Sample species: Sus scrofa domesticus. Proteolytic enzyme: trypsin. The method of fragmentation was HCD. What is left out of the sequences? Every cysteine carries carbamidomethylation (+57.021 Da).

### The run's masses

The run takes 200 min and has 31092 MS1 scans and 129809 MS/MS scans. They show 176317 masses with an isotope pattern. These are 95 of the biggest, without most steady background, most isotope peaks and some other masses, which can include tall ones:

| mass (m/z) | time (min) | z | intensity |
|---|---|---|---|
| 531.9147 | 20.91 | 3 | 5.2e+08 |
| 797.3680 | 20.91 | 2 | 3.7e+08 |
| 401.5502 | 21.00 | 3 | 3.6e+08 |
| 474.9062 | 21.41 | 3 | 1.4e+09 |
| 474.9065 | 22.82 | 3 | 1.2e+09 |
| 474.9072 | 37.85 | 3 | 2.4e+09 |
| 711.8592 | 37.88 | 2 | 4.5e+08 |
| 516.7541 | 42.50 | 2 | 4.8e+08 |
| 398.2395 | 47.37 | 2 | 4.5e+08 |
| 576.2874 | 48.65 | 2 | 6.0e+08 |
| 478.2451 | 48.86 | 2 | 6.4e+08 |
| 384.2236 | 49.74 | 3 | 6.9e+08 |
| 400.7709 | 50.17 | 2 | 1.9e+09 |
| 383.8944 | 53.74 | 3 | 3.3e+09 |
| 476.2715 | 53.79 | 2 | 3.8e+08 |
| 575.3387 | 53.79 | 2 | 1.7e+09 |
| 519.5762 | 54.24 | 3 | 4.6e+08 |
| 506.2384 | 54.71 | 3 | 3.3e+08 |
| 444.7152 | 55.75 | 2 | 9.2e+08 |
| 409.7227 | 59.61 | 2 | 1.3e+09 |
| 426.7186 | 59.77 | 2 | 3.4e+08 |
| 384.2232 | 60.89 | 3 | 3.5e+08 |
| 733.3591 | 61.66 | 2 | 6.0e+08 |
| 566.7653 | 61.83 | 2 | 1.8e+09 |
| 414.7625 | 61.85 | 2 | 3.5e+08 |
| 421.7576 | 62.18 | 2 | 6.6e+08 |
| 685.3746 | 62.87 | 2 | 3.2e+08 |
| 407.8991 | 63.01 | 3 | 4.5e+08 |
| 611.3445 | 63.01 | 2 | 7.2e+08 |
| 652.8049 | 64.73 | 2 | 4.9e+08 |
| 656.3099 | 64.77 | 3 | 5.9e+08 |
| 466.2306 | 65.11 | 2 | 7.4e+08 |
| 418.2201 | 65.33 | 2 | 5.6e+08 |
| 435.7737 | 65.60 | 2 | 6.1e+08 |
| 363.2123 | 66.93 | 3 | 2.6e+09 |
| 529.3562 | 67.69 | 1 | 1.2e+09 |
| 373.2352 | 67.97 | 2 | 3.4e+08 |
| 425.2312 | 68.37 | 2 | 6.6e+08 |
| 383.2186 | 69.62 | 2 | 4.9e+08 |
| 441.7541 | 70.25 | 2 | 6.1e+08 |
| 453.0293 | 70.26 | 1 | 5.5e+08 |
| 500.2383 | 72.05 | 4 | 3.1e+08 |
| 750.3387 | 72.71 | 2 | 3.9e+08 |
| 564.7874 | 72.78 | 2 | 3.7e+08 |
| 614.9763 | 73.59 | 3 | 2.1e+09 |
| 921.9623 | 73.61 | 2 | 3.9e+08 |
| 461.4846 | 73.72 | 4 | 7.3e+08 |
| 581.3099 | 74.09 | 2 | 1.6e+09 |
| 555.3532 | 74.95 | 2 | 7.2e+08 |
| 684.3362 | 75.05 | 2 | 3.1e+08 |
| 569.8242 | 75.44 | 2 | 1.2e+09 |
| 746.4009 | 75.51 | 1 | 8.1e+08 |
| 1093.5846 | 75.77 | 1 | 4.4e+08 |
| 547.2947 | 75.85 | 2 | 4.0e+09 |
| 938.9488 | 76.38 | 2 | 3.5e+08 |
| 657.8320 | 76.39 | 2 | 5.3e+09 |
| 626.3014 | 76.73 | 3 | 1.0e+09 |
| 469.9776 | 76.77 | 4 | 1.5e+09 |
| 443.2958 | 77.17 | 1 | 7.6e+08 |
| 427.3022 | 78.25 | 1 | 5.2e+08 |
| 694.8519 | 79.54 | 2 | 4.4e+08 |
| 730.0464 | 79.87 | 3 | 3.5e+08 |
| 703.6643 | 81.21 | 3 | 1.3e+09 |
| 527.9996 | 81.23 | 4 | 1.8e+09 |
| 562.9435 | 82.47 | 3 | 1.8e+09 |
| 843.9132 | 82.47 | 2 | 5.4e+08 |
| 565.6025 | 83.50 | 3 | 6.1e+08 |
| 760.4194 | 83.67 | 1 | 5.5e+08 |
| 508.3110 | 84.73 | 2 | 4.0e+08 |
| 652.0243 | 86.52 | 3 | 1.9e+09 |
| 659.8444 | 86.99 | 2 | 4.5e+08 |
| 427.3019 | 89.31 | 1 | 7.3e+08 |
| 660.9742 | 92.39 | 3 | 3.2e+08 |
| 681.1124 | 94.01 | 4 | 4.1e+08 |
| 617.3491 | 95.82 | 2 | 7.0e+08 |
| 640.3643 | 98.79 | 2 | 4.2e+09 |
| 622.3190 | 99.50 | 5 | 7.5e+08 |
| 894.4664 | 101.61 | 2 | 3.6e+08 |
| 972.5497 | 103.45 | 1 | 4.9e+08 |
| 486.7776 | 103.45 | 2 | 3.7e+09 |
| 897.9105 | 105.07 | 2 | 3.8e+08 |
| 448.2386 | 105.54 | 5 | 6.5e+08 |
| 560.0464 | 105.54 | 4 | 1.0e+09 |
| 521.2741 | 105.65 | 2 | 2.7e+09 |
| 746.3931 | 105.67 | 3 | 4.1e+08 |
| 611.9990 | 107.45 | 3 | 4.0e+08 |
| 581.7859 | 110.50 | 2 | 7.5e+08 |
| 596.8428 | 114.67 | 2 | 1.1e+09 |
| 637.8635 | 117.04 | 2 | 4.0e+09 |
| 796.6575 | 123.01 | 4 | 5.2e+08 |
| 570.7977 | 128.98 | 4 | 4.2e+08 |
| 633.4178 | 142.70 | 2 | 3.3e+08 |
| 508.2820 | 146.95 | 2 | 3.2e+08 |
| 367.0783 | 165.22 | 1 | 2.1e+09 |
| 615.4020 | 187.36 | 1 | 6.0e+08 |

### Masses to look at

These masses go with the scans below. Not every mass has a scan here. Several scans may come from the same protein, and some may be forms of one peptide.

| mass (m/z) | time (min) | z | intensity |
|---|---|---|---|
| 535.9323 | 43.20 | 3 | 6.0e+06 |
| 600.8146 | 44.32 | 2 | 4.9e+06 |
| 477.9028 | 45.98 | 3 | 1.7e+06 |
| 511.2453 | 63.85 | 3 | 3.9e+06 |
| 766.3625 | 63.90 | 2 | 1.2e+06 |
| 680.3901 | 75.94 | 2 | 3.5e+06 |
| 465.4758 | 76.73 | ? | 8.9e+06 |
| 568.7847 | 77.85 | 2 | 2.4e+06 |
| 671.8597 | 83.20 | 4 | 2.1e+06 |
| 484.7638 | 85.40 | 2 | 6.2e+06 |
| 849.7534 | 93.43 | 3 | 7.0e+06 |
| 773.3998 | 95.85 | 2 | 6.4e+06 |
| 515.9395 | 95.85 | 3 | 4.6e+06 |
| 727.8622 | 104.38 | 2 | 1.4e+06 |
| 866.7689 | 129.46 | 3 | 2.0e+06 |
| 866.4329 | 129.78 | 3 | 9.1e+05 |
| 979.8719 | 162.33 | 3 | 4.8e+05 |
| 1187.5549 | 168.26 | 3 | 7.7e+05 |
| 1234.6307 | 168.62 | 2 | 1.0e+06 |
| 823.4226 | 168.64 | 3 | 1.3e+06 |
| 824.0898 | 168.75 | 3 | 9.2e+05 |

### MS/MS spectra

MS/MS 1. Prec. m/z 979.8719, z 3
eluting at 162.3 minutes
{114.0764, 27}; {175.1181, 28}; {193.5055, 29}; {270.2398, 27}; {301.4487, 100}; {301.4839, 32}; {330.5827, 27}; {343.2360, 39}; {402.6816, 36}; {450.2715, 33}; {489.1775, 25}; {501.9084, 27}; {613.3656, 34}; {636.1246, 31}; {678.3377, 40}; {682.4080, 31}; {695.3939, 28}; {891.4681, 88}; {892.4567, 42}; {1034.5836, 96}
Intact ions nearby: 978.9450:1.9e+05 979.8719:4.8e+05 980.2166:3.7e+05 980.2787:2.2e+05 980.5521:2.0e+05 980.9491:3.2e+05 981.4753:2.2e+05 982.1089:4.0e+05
Match: IPPAAPWSAPPPLTSAFTVPSPAPEVPLK via the M+2 peak (0.60)
Fragment annotation: 682.4080: y6, 1034.5836: y10, 450.2715: b5, 891.4681: b9

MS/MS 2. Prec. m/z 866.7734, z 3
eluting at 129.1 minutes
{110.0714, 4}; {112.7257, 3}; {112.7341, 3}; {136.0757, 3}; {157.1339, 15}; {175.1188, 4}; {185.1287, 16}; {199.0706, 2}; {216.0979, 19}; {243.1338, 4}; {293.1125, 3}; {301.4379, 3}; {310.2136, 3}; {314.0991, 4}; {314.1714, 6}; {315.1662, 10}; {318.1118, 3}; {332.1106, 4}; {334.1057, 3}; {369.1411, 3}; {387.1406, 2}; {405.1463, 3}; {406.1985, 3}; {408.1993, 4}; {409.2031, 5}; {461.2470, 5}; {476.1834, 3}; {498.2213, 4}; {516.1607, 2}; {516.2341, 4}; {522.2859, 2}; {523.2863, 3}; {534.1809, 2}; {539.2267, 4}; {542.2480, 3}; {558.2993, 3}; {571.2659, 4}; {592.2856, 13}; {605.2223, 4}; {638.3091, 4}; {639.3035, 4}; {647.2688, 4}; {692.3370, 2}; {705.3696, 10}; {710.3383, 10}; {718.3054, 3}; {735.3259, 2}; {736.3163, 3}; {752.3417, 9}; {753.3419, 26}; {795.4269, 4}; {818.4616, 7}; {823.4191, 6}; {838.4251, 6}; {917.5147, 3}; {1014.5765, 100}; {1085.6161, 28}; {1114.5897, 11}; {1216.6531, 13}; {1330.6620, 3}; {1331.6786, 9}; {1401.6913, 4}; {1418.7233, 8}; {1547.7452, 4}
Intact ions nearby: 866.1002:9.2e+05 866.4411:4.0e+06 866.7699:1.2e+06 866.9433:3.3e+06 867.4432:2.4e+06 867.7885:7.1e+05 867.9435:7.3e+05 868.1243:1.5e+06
Match: TNVLYELAQYASEPSEQEQLRK via the M+2 peak (0.60)
Fragment annotation: 1114.5897: y9, 1330.6620: y11, 1401.6913: y12, 216.0979: b2, 315.1662: b3, 1547.7452: y13-NH3, 199.0706: b2-NH3, 136.0757: imm Y

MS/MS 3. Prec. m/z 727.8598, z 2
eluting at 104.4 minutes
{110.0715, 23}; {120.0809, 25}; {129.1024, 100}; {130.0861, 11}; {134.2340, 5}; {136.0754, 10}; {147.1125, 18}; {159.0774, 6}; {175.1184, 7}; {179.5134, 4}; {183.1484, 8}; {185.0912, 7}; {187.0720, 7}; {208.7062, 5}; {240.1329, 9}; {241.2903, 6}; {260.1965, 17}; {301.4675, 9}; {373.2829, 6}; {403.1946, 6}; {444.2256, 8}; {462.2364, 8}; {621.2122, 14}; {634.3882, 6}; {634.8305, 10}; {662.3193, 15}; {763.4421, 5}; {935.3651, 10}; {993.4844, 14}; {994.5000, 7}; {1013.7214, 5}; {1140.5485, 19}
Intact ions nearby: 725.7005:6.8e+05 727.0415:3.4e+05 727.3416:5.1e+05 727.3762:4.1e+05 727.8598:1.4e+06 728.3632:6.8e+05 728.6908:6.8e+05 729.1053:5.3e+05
Match: GEKFDDENFILK (0.99)
Fragment annotation: 147.1125: y1, 260.1965: y2, 373.2829: y3, 634.3882: y5, 763.4421: y6, 993.4844: y8, 1140.5485: y9, 634.8305: y10++, 187.0720: b2, 462.2364: b4, 935.3651: b8, 129.1024: y1-H2O, 130.0861: y1-NH3, 444.2256: b4-H2O, 159.0774: a2, 120.0809: imm F

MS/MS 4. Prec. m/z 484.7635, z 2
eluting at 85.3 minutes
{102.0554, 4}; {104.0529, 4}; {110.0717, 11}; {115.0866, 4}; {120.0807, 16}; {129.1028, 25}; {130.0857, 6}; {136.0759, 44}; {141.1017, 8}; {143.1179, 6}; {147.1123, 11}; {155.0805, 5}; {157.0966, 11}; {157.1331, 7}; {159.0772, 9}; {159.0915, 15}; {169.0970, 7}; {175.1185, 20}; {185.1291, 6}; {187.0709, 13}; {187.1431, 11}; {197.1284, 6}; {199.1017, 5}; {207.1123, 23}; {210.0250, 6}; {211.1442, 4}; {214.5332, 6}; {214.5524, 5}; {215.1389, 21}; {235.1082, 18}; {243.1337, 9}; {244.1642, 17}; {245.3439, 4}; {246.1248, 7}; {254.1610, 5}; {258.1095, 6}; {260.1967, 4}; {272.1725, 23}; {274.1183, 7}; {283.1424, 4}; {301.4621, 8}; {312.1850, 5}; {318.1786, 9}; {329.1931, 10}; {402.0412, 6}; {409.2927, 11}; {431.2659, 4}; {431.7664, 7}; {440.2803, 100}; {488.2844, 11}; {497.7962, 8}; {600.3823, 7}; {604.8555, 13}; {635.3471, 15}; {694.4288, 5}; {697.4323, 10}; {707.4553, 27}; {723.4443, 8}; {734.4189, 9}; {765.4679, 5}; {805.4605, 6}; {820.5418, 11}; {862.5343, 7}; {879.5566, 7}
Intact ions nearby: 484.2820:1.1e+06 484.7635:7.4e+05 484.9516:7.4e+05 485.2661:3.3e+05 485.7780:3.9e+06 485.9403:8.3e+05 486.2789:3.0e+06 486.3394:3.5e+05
Match: YAVFGLGNK (0.99)
Fragment annotation: 147.1123: y1, 318.1786: y3, 431.2659: y4, 488.2844: y5, 635.3471: y6, 734.4189: y7, 805.4605: y8, 235.1082: b2, 129.1028: y1-H2O, 130.0857: y1-NH3, 207.1123: a2, 120.0807: imm F, 136.0759: imm Y

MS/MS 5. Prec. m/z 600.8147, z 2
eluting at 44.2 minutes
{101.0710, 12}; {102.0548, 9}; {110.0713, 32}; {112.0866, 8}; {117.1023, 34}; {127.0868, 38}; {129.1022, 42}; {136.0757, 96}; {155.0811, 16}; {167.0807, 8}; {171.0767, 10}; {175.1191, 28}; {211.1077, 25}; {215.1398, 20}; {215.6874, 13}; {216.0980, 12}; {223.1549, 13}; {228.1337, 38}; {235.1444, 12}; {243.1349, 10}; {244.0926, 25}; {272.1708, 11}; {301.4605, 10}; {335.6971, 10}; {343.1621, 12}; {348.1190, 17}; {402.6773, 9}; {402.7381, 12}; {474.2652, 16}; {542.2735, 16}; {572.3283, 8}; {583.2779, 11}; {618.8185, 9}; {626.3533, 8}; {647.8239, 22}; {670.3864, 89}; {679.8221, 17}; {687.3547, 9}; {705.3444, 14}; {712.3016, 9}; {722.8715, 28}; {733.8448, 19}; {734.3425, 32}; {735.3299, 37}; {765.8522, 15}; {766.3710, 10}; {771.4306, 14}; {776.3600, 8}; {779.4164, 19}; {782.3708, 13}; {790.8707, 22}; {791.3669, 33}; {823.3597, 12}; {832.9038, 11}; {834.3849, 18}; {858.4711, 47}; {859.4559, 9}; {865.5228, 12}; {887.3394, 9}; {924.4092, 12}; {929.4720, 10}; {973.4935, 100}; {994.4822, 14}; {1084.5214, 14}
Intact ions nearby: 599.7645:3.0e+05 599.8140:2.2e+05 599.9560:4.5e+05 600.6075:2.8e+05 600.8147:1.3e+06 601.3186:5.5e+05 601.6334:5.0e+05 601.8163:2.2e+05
Match: VQDSTPVTTPR (0.99)
Fragment annotation: 175.1191: y1, 272.1708: y2, 474.2652: y4, 670.3864: y6, 335.6971: y6++, 771.4306: y7, 858.4711: y8, 973.4935: y9, 228.1337: b2, 343.1621: b3, 1084.5214: y10-NH3, 542.2735: y10-H2O++, 211.1077: b2-NH3, 101.0710: imm Q, 112.0866: imm R-NH3

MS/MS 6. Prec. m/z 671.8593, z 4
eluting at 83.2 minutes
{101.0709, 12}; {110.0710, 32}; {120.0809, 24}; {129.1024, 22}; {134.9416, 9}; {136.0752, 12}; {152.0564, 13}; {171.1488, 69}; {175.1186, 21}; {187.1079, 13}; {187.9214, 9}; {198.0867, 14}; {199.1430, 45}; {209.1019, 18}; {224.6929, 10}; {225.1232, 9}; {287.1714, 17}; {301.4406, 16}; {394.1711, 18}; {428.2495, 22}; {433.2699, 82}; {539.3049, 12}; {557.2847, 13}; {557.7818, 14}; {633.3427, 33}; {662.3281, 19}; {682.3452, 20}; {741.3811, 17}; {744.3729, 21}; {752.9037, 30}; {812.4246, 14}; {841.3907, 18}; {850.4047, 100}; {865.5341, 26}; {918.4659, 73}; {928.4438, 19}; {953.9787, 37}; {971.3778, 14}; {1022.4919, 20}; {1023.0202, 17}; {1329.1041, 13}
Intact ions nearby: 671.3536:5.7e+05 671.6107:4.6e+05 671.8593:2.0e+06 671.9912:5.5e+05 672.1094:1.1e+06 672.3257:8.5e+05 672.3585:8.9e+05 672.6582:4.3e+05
Match: VVLSLQHAPDAASESTPDPQRVPLR via the M+1 peak (0.90)
Fragment annotation: 175.1186: y1, 865.5341: y7, 433.2699: y7++, 539.3049: y9++, 633.3427: y11++, 741.3811: y13++, 812.4246: y15++, 918.4659: y17++, 953.9787: y18++, 199.1430: b2, 1022.4919: b20++, 744.3729: b15-H2O++, 171.1488: a2, 209.1019: HA internal, 101.0709: imm Q, 110.0710: imm H

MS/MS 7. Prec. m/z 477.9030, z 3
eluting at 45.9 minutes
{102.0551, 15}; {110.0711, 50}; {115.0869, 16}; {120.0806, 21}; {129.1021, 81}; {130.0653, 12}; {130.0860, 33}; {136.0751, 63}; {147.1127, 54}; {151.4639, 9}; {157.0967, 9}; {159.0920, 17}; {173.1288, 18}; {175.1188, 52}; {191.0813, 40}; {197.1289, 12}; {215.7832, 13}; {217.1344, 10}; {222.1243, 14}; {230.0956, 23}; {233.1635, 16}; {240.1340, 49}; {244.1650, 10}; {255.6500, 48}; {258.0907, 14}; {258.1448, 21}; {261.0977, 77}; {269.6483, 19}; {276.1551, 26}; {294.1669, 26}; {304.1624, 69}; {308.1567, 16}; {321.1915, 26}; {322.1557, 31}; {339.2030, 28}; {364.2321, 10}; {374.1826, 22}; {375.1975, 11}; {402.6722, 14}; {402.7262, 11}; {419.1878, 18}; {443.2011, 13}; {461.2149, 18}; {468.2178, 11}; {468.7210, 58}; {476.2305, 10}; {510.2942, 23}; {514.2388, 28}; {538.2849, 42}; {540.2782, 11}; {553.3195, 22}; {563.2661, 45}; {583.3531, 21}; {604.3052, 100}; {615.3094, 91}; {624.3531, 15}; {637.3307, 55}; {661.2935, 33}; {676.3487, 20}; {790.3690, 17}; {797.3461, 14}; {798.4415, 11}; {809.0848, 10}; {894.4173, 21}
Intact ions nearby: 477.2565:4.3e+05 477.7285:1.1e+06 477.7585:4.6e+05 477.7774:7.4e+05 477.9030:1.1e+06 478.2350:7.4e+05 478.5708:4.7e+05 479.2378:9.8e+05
Match: RHPFPCPTTYR (0.99)
Fragment annotation: 175.1188: y1, 540.2782: y4, 637.3307: y5, 894.4173: y7, 294.1669: b2, 538.2849: b4, 269.6483: b4++, 276.1551: b2-H2O, 510.2942: a4, 110.0711: imm H, 120.0806: imm F, 136.0751: imm Y

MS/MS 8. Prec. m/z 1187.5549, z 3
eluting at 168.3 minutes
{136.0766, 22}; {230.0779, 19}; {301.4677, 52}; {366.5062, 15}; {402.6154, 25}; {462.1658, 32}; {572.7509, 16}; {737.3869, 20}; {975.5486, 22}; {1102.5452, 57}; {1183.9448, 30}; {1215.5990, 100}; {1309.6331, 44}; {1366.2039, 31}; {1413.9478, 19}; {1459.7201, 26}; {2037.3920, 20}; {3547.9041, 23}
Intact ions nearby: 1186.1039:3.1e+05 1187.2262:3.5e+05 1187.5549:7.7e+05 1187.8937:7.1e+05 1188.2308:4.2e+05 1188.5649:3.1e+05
Match: NDYSYWLSTPEPMPMSMAPITGDSIRPFISR via the M+1 peak (0.55)
Fragment annotation: 1102.5452: y20++, 1215.5990: y22++, 1309.6331: y24++, 1366.2039: y25++, 230.0779: b2, 462.1658: b4-H2O, 136.0766: imm Y

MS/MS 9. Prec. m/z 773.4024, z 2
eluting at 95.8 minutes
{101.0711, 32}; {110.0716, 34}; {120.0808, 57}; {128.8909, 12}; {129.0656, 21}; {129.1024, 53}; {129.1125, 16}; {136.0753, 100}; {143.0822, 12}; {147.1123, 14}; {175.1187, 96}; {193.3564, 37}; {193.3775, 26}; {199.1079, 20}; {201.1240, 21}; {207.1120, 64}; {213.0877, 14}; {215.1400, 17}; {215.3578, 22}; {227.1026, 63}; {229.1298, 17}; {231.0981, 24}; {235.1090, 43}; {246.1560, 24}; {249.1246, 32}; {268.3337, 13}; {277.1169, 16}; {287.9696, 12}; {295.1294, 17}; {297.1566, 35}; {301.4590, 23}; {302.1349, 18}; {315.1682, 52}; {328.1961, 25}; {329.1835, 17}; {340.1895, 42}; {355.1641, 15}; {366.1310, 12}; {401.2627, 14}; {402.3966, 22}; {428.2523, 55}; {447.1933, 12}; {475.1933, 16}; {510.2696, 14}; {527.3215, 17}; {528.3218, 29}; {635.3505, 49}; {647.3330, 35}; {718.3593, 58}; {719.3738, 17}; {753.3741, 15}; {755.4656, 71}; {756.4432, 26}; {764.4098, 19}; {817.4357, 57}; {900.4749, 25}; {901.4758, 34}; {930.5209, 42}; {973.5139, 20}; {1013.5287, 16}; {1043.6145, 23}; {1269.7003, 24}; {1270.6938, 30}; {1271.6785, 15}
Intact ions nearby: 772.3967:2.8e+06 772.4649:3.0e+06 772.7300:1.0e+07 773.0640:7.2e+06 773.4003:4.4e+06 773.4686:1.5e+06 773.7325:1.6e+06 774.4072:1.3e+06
Match: FEPELLVAHAYTR (0.99)
Fragment annotation: 175.1187: y1, 510.2696: y4, 647.3330: y5, 718.3593: y6, 817.4357: y7, 930.5209: y8, 1043.6145: y9, 1269.7003: y11, 635.3505: y11++, 277.1169: b2, 249.1246: a2, 764.4098: parent-H2O++, 340.1895: PEL internal, 110.0716: imm H, 120.0808: imm F, 129.1125: imm R, 136.0753: imm Y, 1270.6938: y11 iso1

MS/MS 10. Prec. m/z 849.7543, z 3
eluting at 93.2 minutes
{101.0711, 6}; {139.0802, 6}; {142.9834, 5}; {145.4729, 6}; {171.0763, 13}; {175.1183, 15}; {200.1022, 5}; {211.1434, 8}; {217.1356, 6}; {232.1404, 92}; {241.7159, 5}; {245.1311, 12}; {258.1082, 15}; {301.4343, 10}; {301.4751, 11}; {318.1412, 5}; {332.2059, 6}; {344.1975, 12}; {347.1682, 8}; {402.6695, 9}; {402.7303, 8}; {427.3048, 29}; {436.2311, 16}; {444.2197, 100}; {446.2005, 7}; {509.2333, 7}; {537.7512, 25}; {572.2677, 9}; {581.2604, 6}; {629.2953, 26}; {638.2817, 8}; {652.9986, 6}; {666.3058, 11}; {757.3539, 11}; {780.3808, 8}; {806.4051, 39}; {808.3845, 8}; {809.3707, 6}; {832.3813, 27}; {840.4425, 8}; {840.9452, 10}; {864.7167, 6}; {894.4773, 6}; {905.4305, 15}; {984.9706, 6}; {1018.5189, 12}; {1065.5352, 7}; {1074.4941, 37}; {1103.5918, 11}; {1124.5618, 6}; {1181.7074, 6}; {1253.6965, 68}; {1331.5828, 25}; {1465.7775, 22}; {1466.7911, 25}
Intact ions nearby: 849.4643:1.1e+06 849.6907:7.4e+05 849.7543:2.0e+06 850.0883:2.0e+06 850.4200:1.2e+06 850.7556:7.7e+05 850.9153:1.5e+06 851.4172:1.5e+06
Match: VVPLP[+15.9949]GPP[+15.9949]GAEGLP[+15.9949]GSP[+15.9949]GFQGPQGDR (0.30)
Fragment annotation: 175.1183: y1, 347.1682: y3, 572.2677: y5, 629.2953: y6, 757.3539: y7, 1074.4941: y10, 537.7512: y10++, 581.2604: y11++, 1331.5828: y13, 666.3058: y13++, 984.9706: y20++, 1103.5918: b12, 258.1082: GAE internal, 318.1412: P[+15.9949]GF internal, 446.2005: P[+15.9949]GFQ internal, 509.2333: P[+15.9949]GPP[+15.9949]GA internal, 101.0711: imm Q

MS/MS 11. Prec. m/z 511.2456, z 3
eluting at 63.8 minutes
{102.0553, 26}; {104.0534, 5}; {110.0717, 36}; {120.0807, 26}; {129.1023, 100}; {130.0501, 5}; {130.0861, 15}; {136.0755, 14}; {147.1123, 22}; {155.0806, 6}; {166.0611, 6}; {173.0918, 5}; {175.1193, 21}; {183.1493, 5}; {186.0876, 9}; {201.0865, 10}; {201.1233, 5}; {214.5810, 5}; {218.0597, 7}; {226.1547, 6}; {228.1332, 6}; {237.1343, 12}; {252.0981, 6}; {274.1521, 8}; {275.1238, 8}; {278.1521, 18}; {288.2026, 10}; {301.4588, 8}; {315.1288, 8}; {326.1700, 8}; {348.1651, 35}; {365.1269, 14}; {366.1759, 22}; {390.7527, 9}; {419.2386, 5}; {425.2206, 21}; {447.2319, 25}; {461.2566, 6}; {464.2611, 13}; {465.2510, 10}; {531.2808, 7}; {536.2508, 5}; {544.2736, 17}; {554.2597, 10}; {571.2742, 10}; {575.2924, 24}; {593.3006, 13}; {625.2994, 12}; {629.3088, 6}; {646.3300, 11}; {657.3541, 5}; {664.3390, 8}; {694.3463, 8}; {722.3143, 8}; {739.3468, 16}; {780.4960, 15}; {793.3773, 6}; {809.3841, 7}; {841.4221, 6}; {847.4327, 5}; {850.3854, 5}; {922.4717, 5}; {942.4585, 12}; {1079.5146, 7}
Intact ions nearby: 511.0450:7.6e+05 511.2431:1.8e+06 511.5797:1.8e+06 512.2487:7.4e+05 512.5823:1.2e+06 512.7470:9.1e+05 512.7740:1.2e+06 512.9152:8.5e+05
Match: EVHVQAENAEFMK (0.99)
Fragment annotation: 147.1123: y1, 278.1521: y2, 425.2206: y3, 554.2597: y4, 625.2994: y5, 739.3468: y6, 366.1759: b3, 593.3006: b5, 664.3390: b6, 793.3773: b7, 129.1023: y1-H2O, 130.0861: y1-NH3, 536.2508: y4-H2O, 722.3143: y6-NH3, 348.1651: b3-H2O, 447.2319: b4-H2O, 575.2924: b5-H2O, 646.3300: b6-H2O, 102.0553: a1, 201.1233: a2, 173.0918: AE-CO internal, 186.0876: NA internal, 201.0865: AE internal, 228.1332: VQ internal, 237.1343: VH internal, 315.1288: AEN internal, 464.2611: VHVQ internal, 104.0534: imm M, 110.0717: imm H, 120.0807: imm F

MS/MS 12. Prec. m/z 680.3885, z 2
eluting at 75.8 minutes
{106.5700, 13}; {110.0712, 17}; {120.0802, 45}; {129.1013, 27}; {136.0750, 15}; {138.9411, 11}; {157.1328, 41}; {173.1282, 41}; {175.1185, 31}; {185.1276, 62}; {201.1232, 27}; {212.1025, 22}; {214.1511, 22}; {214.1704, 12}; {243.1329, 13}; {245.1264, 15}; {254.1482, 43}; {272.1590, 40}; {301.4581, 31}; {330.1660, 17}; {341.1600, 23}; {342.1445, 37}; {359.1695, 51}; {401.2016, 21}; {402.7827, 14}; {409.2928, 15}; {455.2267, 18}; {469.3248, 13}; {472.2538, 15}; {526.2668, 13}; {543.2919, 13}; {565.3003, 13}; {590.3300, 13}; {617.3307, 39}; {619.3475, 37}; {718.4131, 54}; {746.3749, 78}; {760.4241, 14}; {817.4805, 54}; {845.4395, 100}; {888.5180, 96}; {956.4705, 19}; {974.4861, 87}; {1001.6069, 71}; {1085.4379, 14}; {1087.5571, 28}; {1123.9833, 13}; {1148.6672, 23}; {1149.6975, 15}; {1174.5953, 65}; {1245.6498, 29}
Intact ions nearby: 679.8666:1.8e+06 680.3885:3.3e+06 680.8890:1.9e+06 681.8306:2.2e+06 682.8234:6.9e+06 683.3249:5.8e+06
Match: NPFLAVVTTNRK (0.99)
Fragment annotation: 619.3475: y5, 718.4131: y6, 817.4805: y7, 888.5180: y8, 1001.6069: y9, 1148.6672: y10, 212.1025: b2, 359.1695: b3, 472.2538: b4, 543.2919: b5, 129.1013: y1-H2O, 341.1600: b3-H2O, 342.1445: b3-NH3, 455.2267: b4-NH3, 526.2668: b5-NH3, 120.0802: imm F

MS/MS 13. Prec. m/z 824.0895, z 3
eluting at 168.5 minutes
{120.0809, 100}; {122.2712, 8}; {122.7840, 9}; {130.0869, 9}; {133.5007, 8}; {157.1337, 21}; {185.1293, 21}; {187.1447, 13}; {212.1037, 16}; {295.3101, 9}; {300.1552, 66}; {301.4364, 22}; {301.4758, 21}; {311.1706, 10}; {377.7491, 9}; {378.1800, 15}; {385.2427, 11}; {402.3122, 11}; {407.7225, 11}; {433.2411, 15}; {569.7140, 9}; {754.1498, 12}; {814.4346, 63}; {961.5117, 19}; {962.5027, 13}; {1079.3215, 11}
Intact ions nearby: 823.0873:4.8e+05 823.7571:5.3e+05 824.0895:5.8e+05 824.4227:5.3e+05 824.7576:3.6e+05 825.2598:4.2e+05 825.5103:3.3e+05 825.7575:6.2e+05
Match: ALDLPSSGEGLAFFTFPNVANATK via the M+3 peak (0.60)
Fragment annotation: 433.2411: y4, 814.4346: y8, 407.7225: y8++, 961.5117: y9, 185.1293: b2, 300.1552: b3, 130.0869: y1-NH3, 157.1337: a2, 212.1037: PN internal, 311.1706: PNV internal, 120.0809: imm F

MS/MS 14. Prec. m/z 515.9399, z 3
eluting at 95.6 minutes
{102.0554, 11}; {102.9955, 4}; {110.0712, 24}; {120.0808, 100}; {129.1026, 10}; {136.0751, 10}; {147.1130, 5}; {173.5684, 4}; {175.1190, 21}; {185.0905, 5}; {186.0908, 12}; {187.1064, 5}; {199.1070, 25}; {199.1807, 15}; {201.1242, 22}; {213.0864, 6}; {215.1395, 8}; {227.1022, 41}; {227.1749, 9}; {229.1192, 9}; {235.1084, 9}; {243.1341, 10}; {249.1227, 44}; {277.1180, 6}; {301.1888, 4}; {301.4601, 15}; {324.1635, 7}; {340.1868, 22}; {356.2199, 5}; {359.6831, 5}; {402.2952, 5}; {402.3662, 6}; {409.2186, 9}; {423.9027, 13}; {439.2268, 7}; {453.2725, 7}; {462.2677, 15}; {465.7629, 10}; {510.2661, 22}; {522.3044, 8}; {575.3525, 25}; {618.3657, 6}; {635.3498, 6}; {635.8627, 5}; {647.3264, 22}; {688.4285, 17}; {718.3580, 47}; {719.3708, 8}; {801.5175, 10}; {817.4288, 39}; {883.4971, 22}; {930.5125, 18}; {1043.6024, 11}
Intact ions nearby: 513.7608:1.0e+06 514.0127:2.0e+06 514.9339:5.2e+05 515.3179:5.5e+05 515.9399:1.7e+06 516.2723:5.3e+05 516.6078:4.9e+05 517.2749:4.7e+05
The same neutral mass as scan 9, at another charge and at about the same time. The peaks in common include scan 9's y1, y4, y5, y6, y7, y8, y9 and y11++.
Match: FEPELLVAHAYTR (0.99)
Fragment annotation: 175.1190: y1, 439.2268: y3, 510.2661: y4, 647.3264: y5, 324.1635: y5++, 718.3580: y6, 359.6831: y6++, 817.4288: y7, 409.2186: y7++, 930.5125: y8, 465.7629: y8++, 1043.6024: y9, 522.3044: y9++, 635.3498: y11++, 423.9027: y11+++, 277.1180: b2, 249.1227: a2, 199.1070: EP-CO internal, 199.1807: LL-CO internal, 215.1395: EL-CO internal, 227.1022: EP internal, 227.1749: LL internal, 235.1084: AY internal, 243.1341: EL internal, 340.1868: PEL internal, 356.2199: ELL internal, 453.2725: PELL internal, 102.0554: imm E, 110.0712: imm H, 120.0808: imm F, 136.0751: imm Y

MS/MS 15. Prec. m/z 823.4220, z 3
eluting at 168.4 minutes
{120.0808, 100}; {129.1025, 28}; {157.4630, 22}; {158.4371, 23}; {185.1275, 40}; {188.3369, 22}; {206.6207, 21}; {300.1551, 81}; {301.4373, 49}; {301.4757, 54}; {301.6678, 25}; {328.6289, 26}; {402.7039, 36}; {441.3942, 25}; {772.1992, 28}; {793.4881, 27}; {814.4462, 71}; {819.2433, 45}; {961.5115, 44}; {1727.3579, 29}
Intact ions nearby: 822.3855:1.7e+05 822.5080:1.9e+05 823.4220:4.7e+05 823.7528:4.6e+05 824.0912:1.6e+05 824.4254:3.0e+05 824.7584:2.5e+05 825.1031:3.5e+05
Match: ALDLPSSGEGLAFFTFPNVANATK via the M+1 peak (0.60)
Fragment annotation: 814.4462: y8, 961.5115: y9, 185.1275: b2, 300.1551: b3, 129.1025: y1-H2O, 120.0808: imm F

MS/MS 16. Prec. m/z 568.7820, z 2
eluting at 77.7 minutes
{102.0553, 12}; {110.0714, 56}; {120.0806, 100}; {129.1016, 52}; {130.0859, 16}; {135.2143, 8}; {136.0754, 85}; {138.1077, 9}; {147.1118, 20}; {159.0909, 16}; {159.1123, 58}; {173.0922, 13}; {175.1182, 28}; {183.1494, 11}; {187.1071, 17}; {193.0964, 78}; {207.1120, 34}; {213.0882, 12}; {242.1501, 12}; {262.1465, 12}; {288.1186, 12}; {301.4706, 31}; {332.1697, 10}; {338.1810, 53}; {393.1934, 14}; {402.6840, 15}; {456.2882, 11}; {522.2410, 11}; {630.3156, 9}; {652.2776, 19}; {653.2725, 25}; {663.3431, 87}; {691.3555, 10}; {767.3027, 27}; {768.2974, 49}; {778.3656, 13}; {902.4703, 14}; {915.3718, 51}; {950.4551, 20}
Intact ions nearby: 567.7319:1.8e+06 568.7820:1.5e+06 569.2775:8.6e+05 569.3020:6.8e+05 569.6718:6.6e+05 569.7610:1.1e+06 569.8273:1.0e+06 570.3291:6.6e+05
Match: SVTADPLDYR (0.99)
Fragment annotation: 175.1182: y1, 338.1810: y2, 663.3431: y5, 778.3656: y6, 950.4551: y8, 187.1071: b2, 159.1123: a2, 288.1186: TAD internal, 136.0754: imm Y

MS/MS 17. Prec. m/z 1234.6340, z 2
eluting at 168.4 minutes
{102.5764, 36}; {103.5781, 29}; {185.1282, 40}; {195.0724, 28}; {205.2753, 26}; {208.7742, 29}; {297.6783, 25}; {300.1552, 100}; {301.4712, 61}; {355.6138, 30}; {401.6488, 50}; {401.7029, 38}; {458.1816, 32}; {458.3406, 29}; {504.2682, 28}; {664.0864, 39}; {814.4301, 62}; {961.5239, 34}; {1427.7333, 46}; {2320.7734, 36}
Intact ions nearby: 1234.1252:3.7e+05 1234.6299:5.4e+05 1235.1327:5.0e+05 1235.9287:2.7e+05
Match: ALDLPSSGEGLAFFTFPNVANATK via the M+1 peak (0.90)
Fragment annotation: 504.2682: y5, 814.4301: y8, 961.5239: y9, 1427.7333: y13, 185.1282: b2, 300.1552: b3

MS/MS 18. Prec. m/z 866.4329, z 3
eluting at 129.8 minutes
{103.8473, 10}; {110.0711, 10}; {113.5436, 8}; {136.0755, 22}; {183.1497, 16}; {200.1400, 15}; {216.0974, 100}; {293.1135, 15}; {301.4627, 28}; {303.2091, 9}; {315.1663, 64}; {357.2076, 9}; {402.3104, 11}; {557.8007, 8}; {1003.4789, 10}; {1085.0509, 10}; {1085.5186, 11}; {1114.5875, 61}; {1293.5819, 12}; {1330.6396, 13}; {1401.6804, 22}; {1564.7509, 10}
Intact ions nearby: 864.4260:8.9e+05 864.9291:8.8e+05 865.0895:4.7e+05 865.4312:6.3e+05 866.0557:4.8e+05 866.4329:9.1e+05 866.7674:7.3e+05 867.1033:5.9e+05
Match: TNVLYELAQYASEPSEQEQLRK via the M+1 peak (0.85)
Fragment annotation: 303.2091: y2, 1114.5875: y9, 557.8007: y9++, 1330.6396: y11, 1401.6804: y12, 1564.7509: y13, 1003.4789: y17++, 216.0974: b2, 315.1663: b3, 200.1400: y3-NH3++, 293.1135: YE internal, 136.0755: imm Y

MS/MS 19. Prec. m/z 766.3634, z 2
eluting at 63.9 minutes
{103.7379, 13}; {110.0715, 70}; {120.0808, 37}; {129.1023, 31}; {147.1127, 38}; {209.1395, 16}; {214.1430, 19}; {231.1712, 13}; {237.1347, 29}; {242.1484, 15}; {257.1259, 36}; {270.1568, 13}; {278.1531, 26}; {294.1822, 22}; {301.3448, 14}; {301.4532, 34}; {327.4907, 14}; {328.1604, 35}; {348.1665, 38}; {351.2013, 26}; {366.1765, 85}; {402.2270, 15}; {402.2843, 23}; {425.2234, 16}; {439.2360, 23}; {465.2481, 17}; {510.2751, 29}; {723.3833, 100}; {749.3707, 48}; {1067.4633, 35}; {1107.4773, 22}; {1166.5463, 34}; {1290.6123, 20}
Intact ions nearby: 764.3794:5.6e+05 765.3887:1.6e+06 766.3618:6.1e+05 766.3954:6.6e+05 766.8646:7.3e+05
Same neutral mass as scan 11, at another charge and at about the same time. The peaks in common include that scan's b3, y1, y2 and y3.
Match: EVHVQAENAEFMK (0.90)
Fragment annotation: 147.1127: y1, 278.1531: y2, 425.2234: y3, 1067.4633: y9, 1166.5463: y10, 366.1765: b3, 465.2481: b4, 129.1023: y1-H2O, 348.1665: b3-H2O, 110.0715: imm H, 120.0808: imm F

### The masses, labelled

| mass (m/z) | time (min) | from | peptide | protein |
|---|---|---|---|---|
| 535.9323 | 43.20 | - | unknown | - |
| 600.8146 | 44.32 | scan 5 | VQDSTPVTTPR | HMOX1 |
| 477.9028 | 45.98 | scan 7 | RHPFPCPTTYR | POR |
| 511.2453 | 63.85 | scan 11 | EVHVQAENAEFMK | HMOX1 |
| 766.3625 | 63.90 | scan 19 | EVHVQAENAEFMK | HMOX1 |
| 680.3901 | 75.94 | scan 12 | NPFLAVVTTNRK | POR |
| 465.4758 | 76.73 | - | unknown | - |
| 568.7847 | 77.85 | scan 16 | SVTADPLDYR | Nuclear pore complex protein Nup98-Nup96 (A0A480LXH8) |
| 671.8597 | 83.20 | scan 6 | VVLSLQHAPDAASESTPDPQRVPLR via the M+1 peak | Nuclear pore complex protein Nup98-Nup96 (A0A480LXH8) |
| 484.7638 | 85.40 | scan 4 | YAVFGLGNK | POR |
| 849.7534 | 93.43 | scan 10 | VVPLP[+15.9949]GPP[+15.9949]GAEGLP[+15.9949]GSP[+15.9949]GFQGPQGDR (only a guess) | COL4A1, if the peptide is right |
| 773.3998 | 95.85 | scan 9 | FEPELLVAHAYTR | HMOX1 |
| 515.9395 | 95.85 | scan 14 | FEPELLVAHAYTR | HMOX1 |
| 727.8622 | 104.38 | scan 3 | GEKFDDENFILK | PPIA |
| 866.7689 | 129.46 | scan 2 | TNVLYELAQYASEPSEQEQLRK via the M+2 peak (uncertain) | POR, if the peptide is right |
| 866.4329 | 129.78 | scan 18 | TNVLYELAQYASEPSEQEQLRK via the M+1 peak | POR |
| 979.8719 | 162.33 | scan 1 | IPPAAPWSAPPPLTSAFTVPSPAPEVPLK via the M+2 peak (uncertain) | Nuclear pore complex protein Nup98-Nup96 (A0A480LXH8), if the peptide is right |
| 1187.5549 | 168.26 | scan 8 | NDYSYWLSTPEPMPMSMAPITGDSIRPFISR via the M+1 peak (uncertain) | COL4A1, if the peptide is right |
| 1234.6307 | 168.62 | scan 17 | ALDLPSSGEGLAFFTFPNVANATK via the M+1 peak | HMOX1 |
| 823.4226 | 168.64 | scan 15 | ALDLPSSGEGLAFFTFPNVANATK via the M+1 peak (uncertain) | HMOX1, if the peptide is right |
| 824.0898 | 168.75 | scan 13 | ALDLPSSGEGLAFFTFPNVANATK via the M+3 peak (uncertain) | HMOX1, if the peptide is right |

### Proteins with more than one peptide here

- Scans 4, 7, 12 and 18: 4 peptides of NADPH--cytochrome P450 reductase (POR, P04175). These scans cover residues 168-176, 280-291, 358-368 and 383-404 of its 678 residues. Scan 2 may belong here too.
- Scans 5, 9, 11, 14, 17 and 19: 4 peptides of Heme oxygenase 1 (HMOX1, P32394). These scans cover residues 23-35, 124-136, 154-177 and 244-254 of its 288 residues. Scans 13 and 15 may belong here too.
- Scans 6 and 16: 2 peptides of Nuclear pore complex protein Nup98-Nup96 (A0A480LXH8). These scans cover residues 1514-1523 and 1757-1781 of its 1817 residues. Scan 1 may belong here too.